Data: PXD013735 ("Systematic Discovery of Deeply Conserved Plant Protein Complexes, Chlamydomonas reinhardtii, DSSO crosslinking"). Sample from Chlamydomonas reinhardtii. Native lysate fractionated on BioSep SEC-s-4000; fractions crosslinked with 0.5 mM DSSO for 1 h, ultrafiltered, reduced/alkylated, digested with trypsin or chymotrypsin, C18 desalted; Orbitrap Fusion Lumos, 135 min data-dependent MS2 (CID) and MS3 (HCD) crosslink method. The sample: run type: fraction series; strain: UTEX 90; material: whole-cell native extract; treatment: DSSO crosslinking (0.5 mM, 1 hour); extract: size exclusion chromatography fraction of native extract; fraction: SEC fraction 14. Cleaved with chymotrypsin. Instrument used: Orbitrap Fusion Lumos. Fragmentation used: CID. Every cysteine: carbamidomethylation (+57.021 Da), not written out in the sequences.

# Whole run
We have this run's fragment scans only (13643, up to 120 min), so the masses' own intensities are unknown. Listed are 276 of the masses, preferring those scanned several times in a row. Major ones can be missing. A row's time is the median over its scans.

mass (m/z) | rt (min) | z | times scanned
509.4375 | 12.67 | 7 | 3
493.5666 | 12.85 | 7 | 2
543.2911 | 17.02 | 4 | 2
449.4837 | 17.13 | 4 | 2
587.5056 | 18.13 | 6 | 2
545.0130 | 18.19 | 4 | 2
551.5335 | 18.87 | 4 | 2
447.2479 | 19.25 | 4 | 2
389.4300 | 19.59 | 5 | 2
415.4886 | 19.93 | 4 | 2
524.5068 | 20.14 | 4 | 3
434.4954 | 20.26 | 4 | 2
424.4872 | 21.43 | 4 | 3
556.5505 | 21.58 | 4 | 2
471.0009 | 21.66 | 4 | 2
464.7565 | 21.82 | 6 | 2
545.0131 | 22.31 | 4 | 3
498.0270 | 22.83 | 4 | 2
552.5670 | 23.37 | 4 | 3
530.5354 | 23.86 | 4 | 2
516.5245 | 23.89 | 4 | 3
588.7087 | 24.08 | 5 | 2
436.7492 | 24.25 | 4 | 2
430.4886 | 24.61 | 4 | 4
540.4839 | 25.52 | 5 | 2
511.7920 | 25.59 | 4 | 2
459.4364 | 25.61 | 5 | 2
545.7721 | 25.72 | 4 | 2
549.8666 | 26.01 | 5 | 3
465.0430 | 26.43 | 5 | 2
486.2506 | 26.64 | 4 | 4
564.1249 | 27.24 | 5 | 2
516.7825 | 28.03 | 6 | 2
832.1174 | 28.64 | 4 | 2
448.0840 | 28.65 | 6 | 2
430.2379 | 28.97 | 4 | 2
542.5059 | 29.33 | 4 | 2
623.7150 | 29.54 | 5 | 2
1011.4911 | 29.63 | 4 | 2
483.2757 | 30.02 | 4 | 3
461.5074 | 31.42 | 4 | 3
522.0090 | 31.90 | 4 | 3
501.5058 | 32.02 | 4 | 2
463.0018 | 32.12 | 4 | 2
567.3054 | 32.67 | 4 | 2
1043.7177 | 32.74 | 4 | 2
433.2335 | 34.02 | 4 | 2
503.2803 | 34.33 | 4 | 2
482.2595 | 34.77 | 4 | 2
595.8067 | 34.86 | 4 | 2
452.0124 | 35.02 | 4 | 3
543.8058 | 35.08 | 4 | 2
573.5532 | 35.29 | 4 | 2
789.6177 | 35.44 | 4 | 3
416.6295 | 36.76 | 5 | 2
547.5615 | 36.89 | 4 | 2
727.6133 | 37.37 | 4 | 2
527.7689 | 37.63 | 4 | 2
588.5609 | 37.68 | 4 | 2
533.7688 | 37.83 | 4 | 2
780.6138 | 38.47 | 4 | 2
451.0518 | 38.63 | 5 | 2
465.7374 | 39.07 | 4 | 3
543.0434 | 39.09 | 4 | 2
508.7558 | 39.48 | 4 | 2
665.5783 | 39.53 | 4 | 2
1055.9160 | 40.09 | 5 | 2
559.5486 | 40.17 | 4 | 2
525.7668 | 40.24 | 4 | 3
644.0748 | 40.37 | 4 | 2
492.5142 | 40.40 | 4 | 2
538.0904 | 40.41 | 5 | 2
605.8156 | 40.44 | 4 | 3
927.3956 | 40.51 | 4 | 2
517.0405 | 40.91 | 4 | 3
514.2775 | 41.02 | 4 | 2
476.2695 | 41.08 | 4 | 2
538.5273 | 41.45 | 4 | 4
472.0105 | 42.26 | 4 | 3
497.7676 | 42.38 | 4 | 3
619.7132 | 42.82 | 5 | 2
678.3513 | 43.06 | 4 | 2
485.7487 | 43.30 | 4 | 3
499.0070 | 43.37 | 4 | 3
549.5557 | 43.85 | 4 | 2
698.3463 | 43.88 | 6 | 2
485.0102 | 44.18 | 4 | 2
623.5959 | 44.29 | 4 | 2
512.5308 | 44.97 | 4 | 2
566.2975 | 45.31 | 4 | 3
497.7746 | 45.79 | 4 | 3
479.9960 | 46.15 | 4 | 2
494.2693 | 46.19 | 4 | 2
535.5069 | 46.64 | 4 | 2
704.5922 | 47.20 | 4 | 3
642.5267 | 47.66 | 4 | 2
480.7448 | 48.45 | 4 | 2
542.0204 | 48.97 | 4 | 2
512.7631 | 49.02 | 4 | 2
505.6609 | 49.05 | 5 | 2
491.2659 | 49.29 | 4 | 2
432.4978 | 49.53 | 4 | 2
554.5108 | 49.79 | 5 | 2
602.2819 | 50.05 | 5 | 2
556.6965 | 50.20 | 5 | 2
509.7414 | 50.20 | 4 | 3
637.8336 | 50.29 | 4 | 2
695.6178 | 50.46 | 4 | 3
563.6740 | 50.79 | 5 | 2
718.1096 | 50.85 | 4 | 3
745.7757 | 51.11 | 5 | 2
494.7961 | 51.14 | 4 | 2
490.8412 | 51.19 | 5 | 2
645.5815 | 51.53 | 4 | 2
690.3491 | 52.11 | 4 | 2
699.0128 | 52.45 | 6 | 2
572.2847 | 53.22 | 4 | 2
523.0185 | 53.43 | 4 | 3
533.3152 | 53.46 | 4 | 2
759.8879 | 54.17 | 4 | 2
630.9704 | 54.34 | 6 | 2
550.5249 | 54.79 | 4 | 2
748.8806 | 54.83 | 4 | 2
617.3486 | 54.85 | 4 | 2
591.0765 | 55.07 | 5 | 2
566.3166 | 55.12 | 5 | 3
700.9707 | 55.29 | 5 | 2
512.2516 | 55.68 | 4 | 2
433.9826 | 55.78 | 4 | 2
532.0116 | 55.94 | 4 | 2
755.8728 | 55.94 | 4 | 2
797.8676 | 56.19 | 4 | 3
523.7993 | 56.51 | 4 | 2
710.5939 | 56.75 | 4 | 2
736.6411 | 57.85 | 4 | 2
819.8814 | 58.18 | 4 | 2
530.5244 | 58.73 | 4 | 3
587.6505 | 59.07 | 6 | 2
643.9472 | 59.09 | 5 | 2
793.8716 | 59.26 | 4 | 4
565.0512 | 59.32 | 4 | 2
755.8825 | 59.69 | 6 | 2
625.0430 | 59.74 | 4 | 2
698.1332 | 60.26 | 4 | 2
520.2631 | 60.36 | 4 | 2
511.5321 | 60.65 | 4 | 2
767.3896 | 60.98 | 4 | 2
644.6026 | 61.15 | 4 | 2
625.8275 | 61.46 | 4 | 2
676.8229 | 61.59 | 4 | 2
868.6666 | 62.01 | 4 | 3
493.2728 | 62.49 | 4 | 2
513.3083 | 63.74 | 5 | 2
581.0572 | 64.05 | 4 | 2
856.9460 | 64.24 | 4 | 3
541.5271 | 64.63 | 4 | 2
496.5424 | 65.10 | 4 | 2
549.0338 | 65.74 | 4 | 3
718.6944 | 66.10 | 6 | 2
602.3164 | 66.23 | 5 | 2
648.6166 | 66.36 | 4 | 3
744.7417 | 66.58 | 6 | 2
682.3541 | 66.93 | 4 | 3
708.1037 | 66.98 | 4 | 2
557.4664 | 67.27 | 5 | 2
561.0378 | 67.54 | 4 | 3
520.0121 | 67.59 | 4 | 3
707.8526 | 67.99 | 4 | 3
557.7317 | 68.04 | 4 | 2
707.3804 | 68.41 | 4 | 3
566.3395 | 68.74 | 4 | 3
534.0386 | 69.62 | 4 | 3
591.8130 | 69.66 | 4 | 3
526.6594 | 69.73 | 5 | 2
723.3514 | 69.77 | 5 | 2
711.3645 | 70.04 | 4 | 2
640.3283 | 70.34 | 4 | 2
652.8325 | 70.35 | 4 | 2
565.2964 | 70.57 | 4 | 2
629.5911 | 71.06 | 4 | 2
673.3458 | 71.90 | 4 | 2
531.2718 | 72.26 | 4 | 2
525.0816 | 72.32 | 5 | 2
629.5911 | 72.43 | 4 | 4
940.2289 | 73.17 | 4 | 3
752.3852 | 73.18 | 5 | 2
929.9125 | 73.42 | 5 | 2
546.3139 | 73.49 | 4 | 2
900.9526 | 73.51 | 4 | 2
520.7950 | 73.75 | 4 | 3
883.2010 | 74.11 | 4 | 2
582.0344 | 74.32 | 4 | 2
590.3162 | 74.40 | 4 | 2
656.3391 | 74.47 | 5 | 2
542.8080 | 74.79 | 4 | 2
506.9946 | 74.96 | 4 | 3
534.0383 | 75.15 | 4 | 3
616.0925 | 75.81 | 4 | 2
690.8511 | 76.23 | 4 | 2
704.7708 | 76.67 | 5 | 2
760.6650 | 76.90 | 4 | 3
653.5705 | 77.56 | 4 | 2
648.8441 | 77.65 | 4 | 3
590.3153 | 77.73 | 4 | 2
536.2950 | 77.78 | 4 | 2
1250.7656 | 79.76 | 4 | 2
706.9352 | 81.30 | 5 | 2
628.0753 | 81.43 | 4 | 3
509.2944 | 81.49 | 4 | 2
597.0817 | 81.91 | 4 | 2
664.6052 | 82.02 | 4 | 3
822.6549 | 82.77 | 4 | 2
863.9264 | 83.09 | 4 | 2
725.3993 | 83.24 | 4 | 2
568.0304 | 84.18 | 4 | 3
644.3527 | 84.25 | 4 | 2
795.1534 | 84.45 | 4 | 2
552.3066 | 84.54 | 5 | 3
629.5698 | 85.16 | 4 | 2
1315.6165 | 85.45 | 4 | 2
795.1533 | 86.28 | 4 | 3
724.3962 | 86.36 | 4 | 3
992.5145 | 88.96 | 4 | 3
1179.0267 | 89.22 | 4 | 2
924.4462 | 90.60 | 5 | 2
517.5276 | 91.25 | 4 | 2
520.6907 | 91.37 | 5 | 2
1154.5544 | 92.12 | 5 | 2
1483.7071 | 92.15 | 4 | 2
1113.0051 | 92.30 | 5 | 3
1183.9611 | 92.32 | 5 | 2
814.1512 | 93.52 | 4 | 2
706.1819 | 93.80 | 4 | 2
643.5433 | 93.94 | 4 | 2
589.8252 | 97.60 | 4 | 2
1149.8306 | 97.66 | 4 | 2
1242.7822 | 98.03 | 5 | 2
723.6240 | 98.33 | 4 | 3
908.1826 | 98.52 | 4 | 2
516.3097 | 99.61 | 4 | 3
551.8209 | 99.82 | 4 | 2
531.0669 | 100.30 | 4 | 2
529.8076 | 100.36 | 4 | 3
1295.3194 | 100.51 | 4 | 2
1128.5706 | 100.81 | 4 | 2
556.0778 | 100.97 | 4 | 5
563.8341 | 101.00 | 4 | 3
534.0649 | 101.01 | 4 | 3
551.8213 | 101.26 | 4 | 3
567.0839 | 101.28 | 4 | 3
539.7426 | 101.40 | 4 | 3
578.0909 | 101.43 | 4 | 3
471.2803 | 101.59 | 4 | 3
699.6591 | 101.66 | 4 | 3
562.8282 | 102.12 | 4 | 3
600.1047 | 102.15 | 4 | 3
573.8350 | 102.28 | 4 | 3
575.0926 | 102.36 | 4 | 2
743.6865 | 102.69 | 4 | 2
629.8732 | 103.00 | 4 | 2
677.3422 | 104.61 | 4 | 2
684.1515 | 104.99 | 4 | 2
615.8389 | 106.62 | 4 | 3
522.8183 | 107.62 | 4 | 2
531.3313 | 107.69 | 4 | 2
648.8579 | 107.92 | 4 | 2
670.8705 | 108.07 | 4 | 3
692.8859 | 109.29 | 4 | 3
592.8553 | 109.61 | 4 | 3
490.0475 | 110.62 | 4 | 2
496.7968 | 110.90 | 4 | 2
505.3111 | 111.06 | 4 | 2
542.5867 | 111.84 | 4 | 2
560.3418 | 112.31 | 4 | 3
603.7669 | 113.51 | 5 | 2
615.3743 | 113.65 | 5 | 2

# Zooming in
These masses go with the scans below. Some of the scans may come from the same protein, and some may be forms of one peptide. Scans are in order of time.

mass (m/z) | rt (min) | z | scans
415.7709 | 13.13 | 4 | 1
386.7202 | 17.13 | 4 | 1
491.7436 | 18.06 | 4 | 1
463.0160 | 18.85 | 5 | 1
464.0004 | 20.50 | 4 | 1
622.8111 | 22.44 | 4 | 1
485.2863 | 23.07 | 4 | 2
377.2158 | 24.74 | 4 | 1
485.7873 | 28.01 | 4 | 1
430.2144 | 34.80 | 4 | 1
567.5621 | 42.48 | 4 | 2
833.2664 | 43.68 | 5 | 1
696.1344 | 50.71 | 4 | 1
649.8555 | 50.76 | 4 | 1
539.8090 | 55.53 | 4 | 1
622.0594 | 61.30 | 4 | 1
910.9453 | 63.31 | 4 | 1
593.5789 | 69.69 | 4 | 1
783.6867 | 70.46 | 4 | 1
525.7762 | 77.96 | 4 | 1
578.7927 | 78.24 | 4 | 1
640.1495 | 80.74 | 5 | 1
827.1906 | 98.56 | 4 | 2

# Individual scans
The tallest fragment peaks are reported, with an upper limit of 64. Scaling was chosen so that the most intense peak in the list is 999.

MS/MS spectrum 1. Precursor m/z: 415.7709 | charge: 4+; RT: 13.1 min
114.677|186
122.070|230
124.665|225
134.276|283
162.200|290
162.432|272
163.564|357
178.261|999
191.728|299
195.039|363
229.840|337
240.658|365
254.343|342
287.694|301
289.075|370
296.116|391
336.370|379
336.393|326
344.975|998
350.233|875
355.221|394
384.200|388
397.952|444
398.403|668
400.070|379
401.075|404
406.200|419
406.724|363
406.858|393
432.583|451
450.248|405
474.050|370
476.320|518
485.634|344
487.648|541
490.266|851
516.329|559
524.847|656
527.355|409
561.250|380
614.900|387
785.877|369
Assignments: y5 at 527.355, y9++ at 476.320, y10++ +P at 524.847, y10+++ at 350.233, y15+++ at 487.648, b8++ at 355.221, y10-NH3++ at 516.329
Sequence: AKAKAAAPPAKKPIGKL, fairly confident, 90%
From: SAM-dependent MTase RsmB/NOP-type domain-containing protein (CHLRE_06g273413v5, A0A2K3DNJ8)

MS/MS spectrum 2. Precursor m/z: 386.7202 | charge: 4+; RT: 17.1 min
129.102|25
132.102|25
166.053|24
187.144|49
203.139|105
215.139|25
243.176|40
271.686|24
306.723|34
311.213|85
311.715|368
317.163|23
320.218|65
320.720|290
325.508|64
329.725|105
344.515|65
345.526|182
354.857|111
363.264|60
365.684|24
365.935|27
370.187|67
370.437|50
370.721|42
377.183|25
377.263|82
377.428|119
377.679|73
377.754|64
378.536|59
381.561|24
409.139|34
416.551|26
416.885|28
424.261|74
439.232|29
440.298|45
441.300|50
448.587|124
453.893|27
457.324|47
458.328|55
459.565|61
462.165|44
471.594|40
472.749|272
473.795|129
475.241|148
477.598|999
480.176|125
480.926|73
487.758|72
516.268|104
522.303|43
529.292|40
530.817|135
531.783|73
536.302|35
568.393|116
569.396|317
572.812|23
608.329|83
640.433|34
Assignments: y1 +M[Oxidation] at 166.053, y7++ at 439.232, y8++ +P at 487.758, y8+++ at 325.508, y9++ +G at 516.268, y9+++ at 344.515, y10++ +I at 572.812, y11++ +A at 608.329, y12+++ +K at 448.587, y13+++ +S at 477.598, precursor-CH4SO++++ at 370.721
Sequence: ISKAIGPNAKIERM[Oxidation], confident, 99%
From: FAD-binding domain-containing protein (CHLRE_16g690431v5, A8JAG1)

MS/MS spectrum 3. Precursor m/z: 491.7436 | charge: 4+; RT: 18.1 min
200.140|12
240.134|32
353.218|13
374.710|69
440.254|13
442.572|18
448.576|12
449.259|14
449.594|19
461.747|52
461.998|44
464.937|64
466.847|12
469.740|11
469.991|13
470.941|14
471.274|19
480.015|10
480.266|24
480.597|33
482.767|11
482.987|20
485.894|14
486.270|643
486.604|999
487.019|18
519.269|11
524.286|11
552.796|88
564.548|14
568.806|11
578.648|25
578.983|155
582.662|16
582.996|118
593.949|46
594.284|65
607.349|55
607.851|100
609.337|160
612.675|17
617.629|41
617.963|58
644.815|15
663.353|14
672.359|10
Assignments: y11++ at 644.815, y15+++ at 593.949, y16+++ +A at 617.629, y15+++ isotope at 594.284, y16+++ isotope at 617.963
Sequence: LAM[Oxidation]RSTGDFSKQSTKQY, tentative, 60%
From: FAD-binding domain-containing protein (CHLRE_16g690431v5, A8JAG1), if the peptide is right

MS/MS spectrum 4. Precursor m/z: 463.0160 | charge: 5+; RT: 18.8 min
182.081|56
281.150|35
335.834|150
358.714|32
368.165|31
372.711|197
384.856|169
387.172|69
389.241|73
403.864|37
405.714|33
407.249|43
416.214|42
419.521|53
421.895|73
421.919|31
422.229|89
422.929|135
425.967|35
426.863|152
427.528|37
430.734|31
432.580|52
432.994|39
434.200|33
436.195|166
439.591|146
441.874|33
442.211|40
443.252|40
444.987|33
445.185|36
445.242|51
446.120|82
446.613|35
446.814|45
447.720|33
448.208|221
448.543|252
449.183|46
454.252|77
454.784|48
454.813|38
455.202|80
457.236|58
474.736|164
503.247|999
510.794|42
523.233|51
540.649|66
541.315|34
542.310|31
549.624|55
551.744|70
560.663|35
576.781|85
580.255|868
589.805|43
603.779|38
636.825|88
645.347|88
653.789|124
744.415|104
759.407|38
Assignments: y9++ at 474.736, y10++ +G at 503.247, y10+++ at 335.834, y11++ +F at 576.781, y11+++ at 384.856, y12+++ +G at 403.864, y14+++ +GG at 441.874, b12++ at 523.233, b13++ +G at 551.744, b13+++ at 368.165, b14++ +G at 580.255, b14+++ at 387.172, b15++ +F at 653.789, b15+++ at 436.195, b16+++ +G at 455.202, y14+++ isotope at 442.211
Sequence: GGRREGGM[Oxidation]GGGGGGFGGDRSGPRGF, fairly confident, 90%
From: Eukaryotic translation initiation factor 3 subunit C (CHLRE_04g217550v5, A0A2K3DTD5)

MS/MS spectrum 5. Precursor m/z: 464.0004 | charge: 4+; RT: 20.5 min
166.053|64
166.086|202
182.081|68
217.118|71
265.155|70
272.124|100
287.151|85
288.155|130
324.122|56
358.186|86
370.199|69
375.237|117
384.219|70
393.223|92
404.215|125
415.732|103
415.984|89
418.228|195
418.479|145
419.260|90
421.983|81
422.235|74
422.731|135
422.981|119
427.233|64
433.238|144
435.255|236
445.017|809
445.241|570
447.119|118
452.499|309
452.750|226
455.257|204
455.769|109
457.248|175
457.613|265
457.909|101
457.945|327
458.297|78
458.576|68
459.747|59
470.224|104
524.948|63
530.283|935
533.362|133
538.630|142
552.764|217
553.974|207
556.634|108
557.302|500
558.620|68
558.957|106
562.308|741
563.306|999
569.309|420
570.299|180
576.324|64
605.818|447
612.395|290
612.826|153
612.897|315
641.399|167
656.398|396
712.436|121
Assignments: y1 +F at 166.086, y2 +V at 265.155, y6++ at 375.237, b10++ at 552.764, b14+++ at 530.283, b15+++ +V at 563.306, precursor-NH3++++ at 459.747
Sequence: GRRLATCSSDRTVKVF, tentative, 60%
From: Uncharacterized protein (CHLRE_17g715750v5, A8JD99), if the peptide is right

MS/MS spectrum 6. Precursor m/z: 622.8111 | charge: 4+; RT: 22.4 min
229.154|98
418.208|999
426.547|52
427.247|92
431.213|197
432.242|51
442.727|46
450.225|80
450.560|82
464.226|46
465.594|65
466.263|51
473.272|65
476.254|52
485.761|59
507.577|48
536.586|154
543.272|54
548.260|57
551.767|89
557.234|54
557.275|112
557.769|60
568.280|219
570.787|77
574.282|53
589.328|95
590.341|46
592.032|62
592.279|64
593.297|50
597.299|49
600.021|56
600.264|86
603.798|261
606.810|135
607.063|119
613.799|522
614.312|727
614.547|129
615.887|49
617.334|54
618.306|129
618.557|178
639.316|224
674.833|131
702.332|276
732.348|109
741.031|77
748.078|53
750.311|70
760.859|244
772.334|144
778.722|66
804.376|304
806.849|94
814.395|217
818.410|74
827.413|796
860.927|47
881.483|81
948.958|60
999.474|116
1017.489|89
Assignments: y4 at 464.226, y8++ at 418.208, y11++ +GKD at 568.280, y12++ +A at 603.798, y13++ +A at 639.316, y13+++ at 426.547, y14++ +A at 674.833, y14+++ at 450.225, y15++ +D at 732.348, y16++ +G at 760.859, y16+++ at 507.577, y17++ +S at 804.376, y17+++ at 536.586, y18+++ +L at 574.282, y23+++ at 741.031, y24+++ +L at 778.722, b9 at 881.483, b12++ +SGD at 570.787, b18++ at 827.413, b21++ +AGD at 948.958, b9-H2O++ at 432.242, b13-H2O++ at 597.299, b18-H2O++ at 818.410, precursor-CH4SO++++ at 606.810, precursor-H2O++++ at 618.306, precursor-NH3++++ at 618.557, y14+++ isotope at 450.560, precursor-CH4SO++++ isotope at 607.063
Sequence: GPLERGGTLSGDAAAGKDAGDKARAM[Oxidation], confident, 99%
From: Lhc-like protein Lhl3 (Lhl3, Q5W9T2)

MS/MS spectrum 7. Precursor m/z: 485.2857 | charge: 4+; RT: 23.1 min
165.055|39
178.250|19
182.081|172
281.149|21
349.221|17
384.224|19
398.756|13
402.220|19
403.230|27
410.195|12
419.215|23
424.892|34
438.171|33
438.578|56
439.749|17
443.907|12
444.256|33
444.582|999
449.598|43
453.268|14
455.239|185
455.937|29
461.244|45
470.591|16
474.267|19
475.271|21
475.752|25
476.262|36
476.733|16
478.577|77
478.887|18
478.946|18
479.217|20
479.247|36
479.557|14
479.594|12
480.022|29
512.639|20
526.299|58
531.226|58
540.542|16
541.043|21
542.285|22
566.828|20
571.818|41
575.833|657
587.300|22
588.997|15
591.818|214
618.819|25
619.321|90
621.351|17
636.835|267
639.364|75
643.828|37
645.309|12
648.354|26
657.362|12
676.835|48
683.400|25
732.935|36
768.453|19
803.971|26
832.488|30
Assignments: y4 at 403.230, y5 +A at 474.267, y12++ at 571.818, y13++ +V at 621.351, b6++ at 349.221, b7++ +V at 398.756, b13++ at 683.400, b13+++ at 455.937, b14++ +V at 732.935, b15++ +A at 768.453, b15+++ at 512.639, b16++ +A at 803.971, b17++ +G at 832.488
Sequence: ARLKEVVGVRAADVAAGKQ, fairly confident, 90%
From: Uncharacterized protein (CHLRE_17g734450v5, A8IW44)

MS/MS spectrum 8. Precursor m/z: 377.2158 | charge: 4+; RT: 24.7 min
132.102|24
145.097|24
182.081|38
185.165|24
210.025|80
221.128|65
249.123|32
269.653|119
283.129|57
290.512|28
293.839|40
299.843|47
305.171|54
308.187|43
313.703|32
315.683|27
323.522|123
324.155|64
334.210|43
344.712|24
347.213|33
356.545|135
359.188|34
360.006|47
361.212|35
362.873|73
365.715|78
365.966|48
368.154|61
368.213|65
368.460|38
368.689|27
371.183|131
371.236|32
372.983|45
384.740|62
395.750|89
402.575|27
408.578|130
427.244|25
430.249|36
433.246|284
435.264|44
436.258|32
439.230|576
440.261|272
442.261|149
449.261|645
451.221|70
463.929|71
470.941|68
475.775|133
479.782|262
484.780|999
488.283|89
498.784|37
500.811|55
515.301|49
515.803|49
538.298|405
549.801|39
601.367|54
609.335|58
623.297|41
Assignments: y1 +Y at 182.081, y2 +T at 283.129, y3 +R at 439.230, y4 +V at 538.298, y4++ at 269.653, y5 +A at 609.335, y5++ at 305.171, b6++ at 384.740, b7++ +E at 449.261, b7+++ at 299.843, b8++ +A at 484.780, b8+++ at 323.522, b9+++ +V at 356.545, b10+++ +R at 408.578, b11+++ +T at 442.261, b8-H2O++ at 475.775
Sequence: KLRIQEEAVRTY, confident, 99%
From: Eukaryotic translation initiation factor 3 subunit C (CHLRE_04g217550v5, A0A2K3DTD5)

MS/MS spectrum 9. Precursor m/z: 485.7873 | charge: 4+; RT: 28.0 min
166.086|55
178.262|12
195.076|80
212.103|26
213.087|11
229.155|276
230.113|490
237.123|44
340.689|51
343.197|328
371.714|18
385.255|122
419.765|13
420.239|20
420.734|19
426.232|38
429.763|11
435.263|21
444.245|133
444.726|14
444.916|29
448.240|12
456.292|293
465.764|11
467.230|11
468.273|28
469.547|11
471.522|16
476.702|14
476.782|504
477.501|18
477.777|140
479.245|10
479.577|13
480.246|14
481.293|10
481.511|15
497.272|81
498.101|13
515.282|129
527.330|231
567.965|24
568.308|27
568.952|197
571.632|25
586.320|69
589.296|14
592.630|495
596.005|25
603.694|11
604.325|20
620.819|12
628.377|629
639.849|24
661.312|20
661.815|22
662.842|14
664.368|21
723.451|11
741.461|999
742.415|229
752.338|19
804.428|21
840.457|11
Assignments: none
Sequence: unidentified

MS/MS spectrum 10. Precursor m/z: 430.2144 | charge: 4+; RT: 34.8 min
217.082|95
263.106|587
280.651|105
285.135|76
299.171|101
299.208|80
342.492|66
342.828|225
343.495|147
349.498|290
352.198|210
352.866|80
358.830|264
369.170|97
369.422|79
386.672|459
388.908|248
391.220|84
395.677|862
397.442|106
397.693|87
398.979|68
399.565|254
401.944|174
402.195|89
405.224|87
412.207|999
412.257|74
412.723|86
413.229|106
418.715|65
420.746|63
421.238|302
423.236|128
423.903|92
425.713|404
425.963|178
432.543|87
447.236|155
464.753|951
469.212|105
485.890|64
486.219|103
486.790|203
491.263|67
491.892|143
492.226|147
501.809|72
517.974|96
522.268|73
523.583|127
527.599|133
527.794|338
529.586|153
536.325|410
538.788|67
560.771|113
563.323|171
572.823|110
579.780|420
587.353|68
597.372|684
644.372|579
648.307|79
Assignments: y5 at 587.353, y6 +G at 644.372, y7++ +H at 391.220, y8++ +F at 464.753, y9++ +D at 522.268, y10++ +D at 579.780, y11++ +H at 648.307, y11+++ at 432.543, y14+++ +TAI at 527.599, b4 at 423.236, b5++ +H at 280.651, b7++ +DD at 395.677, b8++ +F at 469.212, b9+++ +H at 358.830, b13+++ at 491.892, b14+++ +L at 529.586, b4-H2O at 405.224, b7-H2O++ at 386.672, precursor-H2O++++ at 425.713, precursor-NH3++++ at 425.963, internal FH at 285.135, b13+++ isotope at 492.226
Sequence: HTAIHDDFHGARDLL, confident, 99%
From: Eukaryotic translation initiation factor 3 subunit C (CHLRE_04g217550v5, A0A2K3DTD5)

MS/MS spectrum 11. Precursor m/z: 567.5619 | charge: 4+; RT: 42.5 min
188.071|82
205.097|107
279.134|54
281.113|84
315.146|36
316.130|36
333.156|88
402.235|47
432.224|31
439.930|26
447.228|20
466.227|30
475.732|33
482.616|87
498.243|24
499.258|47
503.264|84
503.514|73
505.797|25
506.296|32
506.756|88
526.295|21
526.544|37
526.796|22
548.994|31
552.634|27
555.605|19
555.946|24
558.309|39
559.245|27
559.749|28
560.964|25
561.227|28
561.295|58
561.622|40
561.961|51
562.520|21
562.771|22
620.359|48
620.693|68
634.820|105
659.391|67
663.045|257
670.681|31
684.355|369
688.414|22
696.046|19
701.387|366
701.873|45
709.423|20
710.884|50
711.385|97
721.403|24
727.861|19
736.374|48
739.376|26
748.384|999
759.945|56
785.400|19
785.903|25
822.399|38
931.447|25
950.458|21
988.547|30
Assignments: y2 +DF at 281.113, y7 at 822.399, y8 +Q at 950.458, y8++ at 475.732, b10++ at 505.797, b12+++ +PP at 402.235, b13++ +I at 659.391, b13+++ at 439.930, b14+++ +Q at 482.616, b15+++ +A at 506.296, b16+++ +K at 548.994, b18+++ +DV at 620.359, b19+++ +Q at 663.045, b20+++ +D at 701.387, b18+++ isotope at 620.693
Sequence: VAAARQRSGLPPIQAKDVQDF, fairly confident, 90%
From: Uncharacterized protein (CHLRE_09g387949v5, A8J135)

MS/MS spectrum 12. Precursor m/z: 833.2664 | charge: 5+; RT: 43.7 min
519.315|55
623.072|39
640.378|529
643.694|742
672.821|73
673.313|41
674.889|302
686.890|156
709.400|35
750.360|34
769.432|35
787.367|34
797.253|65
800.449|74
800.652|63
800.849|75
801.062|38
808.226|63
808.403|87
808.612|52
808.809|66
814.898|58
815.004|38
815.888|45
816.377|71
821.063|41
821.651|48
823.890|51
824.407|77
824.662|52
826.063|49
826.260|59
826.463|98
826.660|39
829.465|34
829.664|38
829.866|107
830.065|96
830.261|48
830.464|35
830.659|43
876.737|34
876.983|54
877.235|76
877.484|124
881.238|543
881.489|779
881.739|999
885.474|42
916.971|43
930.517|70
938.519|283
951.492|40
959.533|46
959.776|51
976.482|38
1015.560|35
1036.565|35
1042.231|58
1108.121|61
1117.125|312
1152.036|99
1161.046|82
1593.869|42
Assignments: y13++ at 686.890, y18+++ at 643.694, y27+++ at 938.519, y30+++ +PVD at 1042.231, b6 at 640.378, b10++ at 519.315, b13++ +PVD at 674.889, b22++ at 1117.125, b27+++ at 930.517, b28+++ +S at 959.533, b30+++ +PA at 1015.560, b22-H2O++ at 1108.121, precursor-H2O^5 at 829.465, precursor-NH3^5 at 829.664, precursor-NH3^5 isotope at 829.866, precursor-NH3^5 2nd isotope at 830.065, precursor-NH3^5 3rd isotope at 830.261
Sequence: LGRVVDGLARPVDGKGAVQTKDSRAIESPAPGIVARRSVY picked at isotope +1, tentative, 60%
From: ATP synthase subunit alpha, chloroplastic (atpA, P26526), if the peptide is right

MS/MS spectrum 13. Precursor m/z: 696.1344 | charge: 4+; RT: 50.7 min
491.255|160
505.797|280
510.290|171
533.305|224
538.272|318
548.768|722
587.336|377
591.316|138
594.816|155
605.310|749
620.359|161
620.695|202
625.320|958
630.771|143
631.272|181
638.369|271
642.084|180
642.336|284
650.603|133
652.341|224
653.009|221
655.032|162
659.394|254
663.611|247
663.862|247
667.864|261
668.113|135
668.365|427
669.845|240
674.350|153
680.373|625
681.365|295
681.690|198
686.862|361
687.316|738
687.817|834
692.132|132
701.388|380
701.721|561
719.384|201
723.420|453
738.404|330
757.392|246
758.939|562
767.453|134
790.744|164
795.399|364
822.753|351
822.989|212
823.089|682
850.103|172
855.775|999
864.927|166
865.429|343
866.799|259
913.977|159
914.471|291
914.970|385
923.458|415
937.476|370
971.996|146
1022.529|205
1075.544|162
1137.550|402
Compared with scan 11, the neutral mass is about 514.29 Da heavier. The peaks in common include scan 11's b10++, b13++, b18+++ and b20+++. Moved by the same mass: that scan's y2 to 795.399 (y7 here).
Assignments: y5 at 533.305, y6 +F at 680.373, y7 +D at 795.399, y8 +Q at 923.458, y9 +V at 1022.529, y10 +D at 1137.550, y16+++ at 591.316, b10++ at 505.797, b13++ +PPI at 659.394, b14++ +Q at 723.420, b15++ +A at 758.939, b16++ +K at 822.989, b17+++ +D at 587.336, b18+++ +V at 620.359, b20+++ +QD at 701.388, b18+++ isotope at 620.695, b20+++ isotope at 701.721
Sequence: VAAARQRSGLPPIQAKDVQDFGTSRL, fairly confident, 90%
From: Uncharacterized protein (CHLRE_09g387949v5, A8J135)

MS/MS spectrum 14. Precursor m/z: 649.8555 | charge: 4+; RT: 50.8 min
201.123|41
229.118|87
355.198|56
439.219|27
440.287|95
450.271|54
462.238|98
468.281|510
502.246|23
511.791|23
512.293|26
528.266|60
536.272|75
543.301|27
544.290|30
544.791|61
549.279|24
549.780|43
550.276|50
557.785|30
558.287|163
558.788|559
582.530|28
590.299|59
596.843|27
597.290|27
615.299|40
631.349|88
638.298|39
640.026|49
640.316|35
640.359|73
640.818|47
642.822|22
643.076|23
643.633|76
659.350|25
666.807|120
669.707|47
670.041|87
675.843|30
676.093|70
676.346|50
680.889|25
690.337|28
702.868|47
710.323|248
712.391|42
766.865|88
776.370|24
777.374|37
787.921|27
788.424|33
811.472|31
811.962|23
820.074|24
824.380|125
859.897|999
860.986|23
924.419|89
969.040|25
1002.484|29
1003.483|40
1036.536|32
Assignments: y4 at 462.238, y5 +Q at 590.299, y13++ at 659.350, y14++ +S at 702.868, y16++ +GI at 787.921, b10++ at 511.791, b12++ +GI at 596.843, b13++ +S at 640.359, b17++ at 860.986, b21+++ at 669.707, b22+++ +Q at 712.391, y11-NH3++ at 557.785, b13-H2O++ at 631.349, b14-H2O++ at 680.889, b10++ isotope at 512.293, b21+++ isotope at 670.041, y16++ isotope at 788.424
Sequence: NSGLRPAINVGISVSRVGSAAQPKAM[Oxidation], fairly confident, 90%
From: ATP synthase subunit alpha, chloroplastic (atpA, P26526)

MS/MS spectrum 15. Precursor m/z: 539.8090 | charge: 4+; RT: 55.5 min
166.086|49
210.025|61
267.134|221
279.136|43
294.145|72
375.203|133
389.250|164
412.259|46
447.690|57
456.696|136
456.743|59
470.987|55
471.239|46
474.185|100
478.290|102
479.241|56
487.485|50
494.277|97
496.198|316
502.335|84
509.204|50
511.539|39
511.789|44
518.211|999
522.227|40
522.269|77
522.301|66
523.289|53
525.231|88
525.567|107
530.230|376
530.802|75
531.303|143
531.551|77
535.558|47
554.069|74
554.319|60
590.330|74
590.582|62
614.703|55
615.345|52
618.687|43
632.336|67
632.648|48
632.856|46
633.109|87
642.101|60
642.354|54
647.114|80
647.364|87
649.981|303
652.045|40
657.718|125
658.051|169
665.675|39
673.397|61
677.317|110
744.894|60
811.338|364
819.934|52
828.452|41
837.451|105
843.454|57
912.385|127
Assignments: y3 +TRL at 389.250, y4 +L at 502.335, y6 +GN at 673.397, y16+++ at 614.703, y17+++ +E at 657.718, b8++ at 471.239, b5-NH3 at 525.231, precursor-NH3++++ at 535.558, y17+++ isotope at 658.051
Sequence: ANEINKDRLKSITGNLTRL, fairly confident, 90%
From: SAM-dependent MTase RsmB/NOP-type domain-containing protein (CHLRE_06g273413v5, A0A2K3DNJ8)

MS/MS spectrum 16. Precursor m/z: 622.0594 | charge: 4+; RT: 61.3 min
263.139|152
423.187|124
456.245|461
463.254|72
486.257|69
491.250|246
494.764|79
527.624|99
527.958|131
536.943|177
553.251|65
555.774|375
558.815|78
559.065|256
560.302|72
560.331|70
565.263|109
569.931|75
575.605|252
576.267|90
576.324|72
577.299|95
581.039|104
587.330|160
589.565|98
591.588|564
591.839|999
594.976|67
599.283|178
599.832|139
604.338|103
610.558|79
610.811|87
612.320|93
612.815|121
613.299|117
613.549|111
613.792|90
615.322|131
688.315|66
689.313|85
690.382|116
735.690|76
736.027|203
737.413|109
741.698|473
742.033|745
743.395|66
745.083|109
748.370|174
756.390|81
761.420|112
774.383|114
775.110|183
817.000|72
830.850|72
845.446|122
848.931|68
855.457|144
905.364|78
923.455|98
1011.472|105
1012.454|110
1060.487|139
Assignments: y2 +PF at 263.139, y5 +KAD at 577.299, y6 +I at 690.382, y7 +A at 761.420, y14+++ at 527.624, y16+++ +SD at 594.976, b8 at 905.364, b13++ at 748.370, b15+++ +ND at 575.605, b16+++ +A at 599.283, b20+++ at 741.698, internal EVKE at 486.257, y14+++ isotope at 527.958, b20+++ isotope at 742.033
Sequence: CGEVKESDLARLHNDAIKADPF, fairly confident, 90%
From: FAD-binding domain-containing protein (CHLRE_16g690431v5, A8JAG1)

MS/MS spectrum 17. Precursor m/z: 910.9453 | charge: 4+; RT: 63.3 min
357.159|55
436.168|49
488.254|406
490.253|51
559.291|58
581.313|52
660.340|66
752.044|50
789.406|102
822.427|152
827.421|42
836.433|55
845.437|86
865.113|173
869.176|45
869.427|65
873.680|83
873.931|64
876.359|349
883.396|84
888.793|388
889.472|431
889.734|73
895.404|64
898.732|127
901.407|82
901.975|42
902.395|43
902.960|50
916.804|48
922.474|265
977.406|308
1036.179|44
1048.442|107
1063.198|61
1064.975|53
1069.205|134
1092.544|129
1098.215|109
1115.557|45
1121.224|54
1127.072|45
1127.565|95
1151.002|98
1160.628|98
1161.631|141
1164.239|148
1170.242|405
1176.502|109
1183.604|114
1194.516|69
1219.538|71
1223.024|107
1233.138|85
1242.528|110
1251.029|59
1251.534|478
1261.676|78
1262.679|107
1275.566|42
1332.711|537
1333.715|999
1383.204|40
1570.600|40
Assignments: y4 at 436.168, y8 at 876.359, y9 +T at 977.406, y10 +A at 1048.442, y11 +Q at 1176.502, y12 +V at 1275.566, b23++ at 1183.604, b23+++ at 789.406, b24++ +V at 1233.138, b24+++ at 822.427, b25+++ +Q at 865.113, b26+++ +A at 888.793, b27++ +T at 1383.204, b27+++ at 922.474, b30+++ +PDE at 1036.179, b31+++ +V at 1069.205, b32+++ +S at 1098.215, b34+++ +SE at 1170.242
Sequence: VVIGVDENDQNAAKNNKGSVEAIVQATPDEVSSEN, fairly confident, 90%
From: Chlorophyll a-b binding protein CP29 (Lhcb4, Q93WD2)

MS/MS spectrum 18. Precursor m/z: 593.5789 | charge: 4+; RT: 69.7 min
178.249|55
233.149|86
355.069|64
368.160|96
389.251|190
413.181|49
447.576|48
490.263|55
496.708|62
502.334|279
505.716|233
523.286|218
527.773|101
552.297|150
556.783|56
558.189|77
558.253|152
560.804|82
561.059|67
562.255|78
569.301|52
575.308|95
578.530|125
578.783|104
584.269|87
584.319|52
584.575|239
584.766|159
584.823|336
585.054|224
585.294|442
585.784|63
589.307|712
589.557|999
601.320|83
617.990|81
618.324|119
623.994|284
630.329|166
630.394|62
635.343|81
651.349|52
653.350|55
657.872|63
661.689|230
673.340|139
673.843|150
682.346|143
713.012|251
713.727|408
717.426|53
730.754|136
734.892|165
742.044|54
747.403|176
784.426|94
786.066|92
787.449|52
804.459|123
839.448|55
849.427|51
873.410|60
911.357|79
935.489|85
Assignments: y2 +TL at 233.149, y3 +R at 389.251, y4 +I at 502.334, y5 +Q at 630.394, y6 +S at 717.426, y7 +S at 804.459, b11++ at 635.343, b12+++ +A at 447.576, b13++ +Q at 734.892, b13+++ at 490.263, b14++ +V at 784.426, b14+++ at 523.286, b15+++ +S at 552.297, b17++ +SQ at 935.489, b17+++ at 623.994, b18+++ +I at 661.689, b19+++ +R at 713.727, b20+++ +T at 747.403
Sequence: KREEEILTAQAAQVSSQIRTL, confident, 99%
From: Uncharacterized protein (CHLRE_01g001100v5, A0A2K3E4N7)

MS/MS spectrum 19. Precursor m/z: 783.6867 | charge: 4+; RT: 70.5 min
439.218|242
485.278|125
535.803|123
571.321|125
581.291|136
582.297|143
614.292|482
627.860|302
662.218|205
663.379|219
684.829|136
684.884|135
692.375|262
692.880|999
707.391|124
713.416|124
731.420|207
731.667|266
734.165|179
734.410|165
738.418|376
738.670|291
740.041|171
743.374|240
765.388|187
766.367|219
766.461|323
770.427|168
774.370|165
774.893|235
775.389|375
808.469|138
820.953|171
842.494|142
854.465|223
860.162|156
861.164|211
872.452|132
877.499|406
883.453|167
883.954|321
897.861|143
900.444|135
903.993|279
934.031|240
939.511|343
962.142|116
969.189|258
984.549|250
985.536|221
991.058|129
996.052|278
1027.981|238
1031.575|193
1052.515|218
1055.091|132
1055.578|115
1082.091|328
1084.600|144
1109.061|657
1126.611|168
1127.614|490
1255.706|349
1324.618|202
Assignments: y15++ at 854.465, y16++ +V at 903.993, y17++ +A at 939.511, y18++ +I at 996.052, y19++ +A at 1031.575, y20++ +T at 1082.091, y27+++ at 969.189, b9++ at 485.278, b10++ +T at 535.803, b11++ +A at 571.321, b12++ +I at 627.860, b13++ +A at 663.379, b15++ +VD at 770.427, b16++ +T at 820.953, b17++ +I at 877.499, b18++ +L at 934.031, b19++ +N at 991.058, b20++ +Q at 1055.091, b25+++ at 860.162, b26+++ +I at 897.861
Sequence: IIGDRQTGKTAIAVDTILNQKGKGVICVY, confident, 99%
From: ATP synthase subunit alpha, chloroplastic (atpA, P26526)

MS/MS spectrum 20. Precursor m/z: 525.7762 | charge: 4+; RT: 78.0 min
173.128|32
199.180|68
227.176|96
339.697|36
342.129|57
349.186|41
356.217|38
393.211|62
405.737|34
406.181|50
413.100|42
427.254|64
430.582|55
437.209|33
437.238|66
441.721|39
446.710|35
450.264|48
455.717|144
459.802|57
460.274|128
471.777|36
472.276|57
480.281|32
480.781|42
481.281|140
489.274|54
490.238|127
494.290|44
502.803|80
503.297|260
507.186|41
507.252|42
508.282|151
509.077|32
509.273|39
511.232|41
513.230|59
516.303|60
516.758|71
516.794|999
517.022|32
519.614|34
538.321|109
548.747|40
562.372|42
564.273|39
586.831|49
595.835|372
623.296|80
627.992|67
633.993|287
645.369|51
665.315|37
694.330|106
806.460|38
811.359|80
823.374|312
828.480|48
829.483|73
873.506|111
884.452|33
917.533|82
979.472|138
Assignments: y9++ at 502.803, y10++ +A at 538.321, y11++ +D at 595.835, y12++ +V at 645.369, y12+++ at 430.582, y18+++ at 633.993, b8 at 811.359, b8++ at 406.181, b9++ +V at 455.717, b10++ +D at 513.230, b11++ +A at 548.747, y9-NH3++ at 494.290, y11-H2O++ at 586.831, b9-H2O++ at 446.710, a2 at 173.128
Sequence: SLAHSEADVDATIAAARRVF, fairly confident, 90%
From: Glutamate-1-semialdehyde 2,1-aminomutase, chloroplastic (GSA, Q39566)

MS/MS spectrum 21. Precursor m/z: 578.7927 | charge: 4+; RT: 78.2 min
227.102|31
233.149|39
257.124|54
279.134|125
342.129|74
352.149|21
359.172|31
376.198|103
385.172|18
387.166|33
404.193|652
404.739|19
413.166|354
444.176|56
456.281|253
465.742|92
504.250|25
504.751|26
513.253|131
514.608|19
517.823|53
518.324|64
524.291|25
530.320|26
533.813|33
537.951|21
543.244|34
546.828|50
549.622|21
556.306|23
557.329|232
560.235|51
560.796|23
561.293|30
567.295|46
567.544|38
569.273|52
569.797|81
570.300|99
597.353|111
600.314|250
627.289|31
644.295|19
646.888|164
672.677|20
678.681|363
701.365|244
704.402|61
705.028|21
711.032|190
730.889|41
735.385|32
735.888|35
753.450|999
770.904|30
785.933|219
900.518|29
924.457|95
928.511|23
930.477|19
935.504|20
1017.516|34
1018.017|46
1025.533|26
Assignments: y2 +PY at 279.134, b13++ at 735.385, b14++ +A at 770.904, b15+++ +A at 537.951, b19++ at 1017.516, b19+++ at 678.681, b20+++ +P at 711.032, b13++ isotope at 735.888, b19++ isotope at 1018.017
Sequence: KTTFDDHLLIIGDAAGHIDPY, leaning, 80%
From: FAD-binding domain-containing protein (CHLRE_16g690431v5, A8JAG1), if the peptide is right

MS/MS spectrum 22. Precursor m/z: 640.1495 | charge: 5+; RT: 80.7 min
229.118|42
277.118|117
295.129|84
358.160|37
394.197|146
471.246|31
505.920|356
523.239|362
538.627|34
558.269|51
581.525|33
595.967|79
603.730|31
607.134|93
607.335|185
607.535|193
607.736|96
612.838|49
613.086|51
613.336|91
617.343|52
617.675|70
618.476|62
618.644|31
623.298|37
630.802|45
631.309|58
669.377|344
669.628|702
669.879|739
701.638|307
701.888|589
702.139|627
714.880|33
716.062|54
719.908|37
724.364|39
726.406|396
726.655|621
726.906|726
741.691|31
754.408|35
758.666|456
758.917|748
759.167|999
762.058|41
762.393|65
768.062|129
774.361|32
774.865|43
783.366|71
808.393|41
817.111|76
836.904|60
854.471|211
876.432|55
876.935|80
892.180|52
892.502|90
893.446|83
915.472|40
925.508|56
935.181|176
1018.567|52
Assignments: y2 +EF at 295.129, y3 +V at 394.197, y4 +E at 523.239, b2 +ID at 229.118, b17++ at 925.508, b17+++ at 617.343, b21+++ at 716.062, b25+++ at 854.471, b27+++ +LE at 935.181, y2-H2O at 277.118, b17+++ isotope at 617.675
Sequence: IDIRAIREKEASGVPDVPGAASSKLLEVEF, tentative, 60%
From: Calcium sensing receptor (CaS, Q75T33), if the peptide is right

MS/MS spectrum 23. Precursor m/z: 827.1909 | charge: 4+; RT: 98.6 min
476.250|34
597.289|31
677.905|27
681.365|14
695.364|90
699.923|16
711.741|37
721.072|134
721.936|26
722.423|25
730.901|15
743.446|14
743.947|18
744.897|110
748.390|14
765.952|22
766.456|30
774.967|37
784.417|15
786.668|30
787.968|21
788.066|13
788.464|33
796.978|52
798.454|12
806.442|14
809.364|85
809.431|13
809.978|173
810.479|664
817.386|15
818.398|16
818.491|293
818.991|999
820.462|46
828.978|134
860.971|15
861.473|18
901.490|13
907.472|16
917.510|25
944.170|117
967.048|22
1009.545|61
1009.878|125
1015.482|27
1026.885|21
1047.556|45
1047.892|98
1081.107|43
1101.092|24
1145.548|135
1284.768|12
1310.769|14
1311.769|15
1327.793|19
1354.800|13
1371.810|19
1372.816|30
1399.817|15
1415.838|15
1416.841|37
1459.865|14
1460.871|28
Assignments: y4 at 476.250, y10 at 1145.548, b14++ at 796.978, b19++ at 1081.107, b19+++ at 721.072, b25+++ at 944.170, b27+++ +PV at 1009.545, b28+++ +N at 1047.556, b14-H2O++ at 787.968, b14-NH3++ at 788.464, b27+++ isotope at 1009.878, b28+++ isotope at 1047.892
Sequence: DLVIDAEVARRKLLEDNPIPSINEEPVNF, tentative, 60%
From: Lhc-like protein Lhl3 (Lhl3, Q5W9T2), if the peptide is right

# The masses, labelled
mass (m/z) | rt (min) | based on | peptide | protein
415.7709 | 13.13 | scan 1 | AKAKAAAPPAKKPIGKL | SAM-dependent MTase RsmB/NOP-type domain-containing protein (A0A2K3DNJ8)
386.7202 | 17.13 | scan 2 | ISKAIGPNAKIERM[Oxidation] | FAD-binding domain-containing protein (A8JAG1)
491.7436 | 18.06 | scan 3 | LAM[Oxidation]RSTGDFSKQSTKQY (uncertain) | FAD-binding domain-containing protein (A8JAG1), if the peptide is right
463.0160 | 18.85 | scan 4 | GGRREGGM[Oxidation]GGGGGGFGGDRSGPRGF | Eukaryotic translation initiation factor 3 subunit C (A0A2K3DTD5)
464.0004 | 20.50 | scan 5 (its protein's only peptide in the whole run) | GRRLATCSSDRTVKVF (uncertain) | Uncharacterized protein (A8JD99), if the peptide is right (rests on one peptide)
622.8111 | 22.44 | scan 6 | GPLERGGTLSGDAAAGKDAGDKARAM[Oxidation] | Lhl3
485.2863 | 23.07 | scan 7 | ARLKEVVGVRAADVAAGKQ | Uncharacterized protein (A8IW44)
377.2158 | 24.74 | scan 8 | KLRIQEEAVRTY | Eukaryotic translation initiation factor 3 subunit C (A0A2K3DTD5)
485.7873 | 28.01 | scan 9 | unassigned | -
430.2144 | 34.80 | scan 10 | HTAIHDDFHGARDLL | Eukaryotic translation initiation factor 3 subunit C (A0A2K3DTD5)
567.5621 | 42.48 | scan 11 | VAAARQRSGLPPIQAKDVQDF | Uncharacterized protein (A8J135)
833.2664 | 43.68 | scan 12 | LGRVVDGLARPVDGKGAVQTKDSRAIESPAPGIVARRSVY picked at isotope +1 (uncertain) | atpA, if the peptide is right
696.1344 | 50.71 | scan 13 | VAAARQRSGLPPIQAKDVQDFGTSRL | Uncharacterized protein (A8J135)
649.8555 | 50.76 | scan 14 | NSGLRPAINVGISVSRVGSAAQPKAM[Oxidation] | atpA
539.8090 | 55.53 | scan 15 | ANEINKDRLKSITGNLTRL | SAM-dependent MTase RsmB/NOP-type domain-containing protein (A0A2K3DNJ8)
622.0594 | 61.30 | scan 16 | CGEVKESDLARLHNDAIKADPF | FAD-binding domain-containing protein (A8JAG1)
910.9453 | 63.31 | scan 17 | VVIGVDENDQNAAKNNKGSVEAIVQATPDEVSSEN | Lhcb4
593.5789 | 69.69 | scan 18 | KREEEILTAQAAQVSSQIRTL | Uncharacterized protein (A0A2K3E4N7)
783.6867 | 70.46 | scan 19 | IIGDRQTGKTAIAVDTILNQKGKGVICVY | atpA
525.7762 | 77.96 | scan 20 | SLAHSEADVDATIAAARRVF | GSA
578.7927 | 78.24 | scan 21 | KTTFDDHLLIIGDAAGHIDPY (uncertain) | FAD-binding domain-containing protein (A8JAG1), if the peptide is right
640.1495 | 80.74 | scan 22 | IDIRAIREKEASGVPDVPGAASSKLLEVEF (uncertain) | CaS, if the peptide is right
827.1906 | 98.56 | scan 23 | DLVIDAEVARRKLLEDNPIPSINEEPVNF (uncertain) | Lhl3, if the peptide is right

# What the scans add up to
- Scans 1 and 15: 2 peptides of SAM-dependent MTase RsmB/NOP-type domain-containing protein (CHLRE_06g273413v5, A0A2K3DNJ8). These scans cover residues 2-18 and 444-462 of its 900 residues.
- Scans 2 and 16: 2 peptides of FAD-binding domain-containing protein (CHLRE_16g690431v5, A8JAG1). These scans cover residues 293-328 of its 494 residues. Scans 3 and 21 may belong here too.
- Scans 4, 8 and 10: 3 peptides of Eukaryotic translation initiation factor 3 subunit C (CHLRE_04g217550v5, A0A2K3DTD5). These scans cover residues 524-538, 725-736 and 1133-1157 of its 1198 residues.
- Scans 11 and 13: 2 peptides of Uncharacterized protein (CHLRE_09g387949v5, A8J135). These scans cover residues 111-136 of its 439 residues.
- Scans 14 and 19: 2 peptides of ATP synthase subunit alpha, chloroplastic (atpA, P26526). These scans cover residues 168-196 and 351-376 of its 508 residues. Scan 12 may belong here too.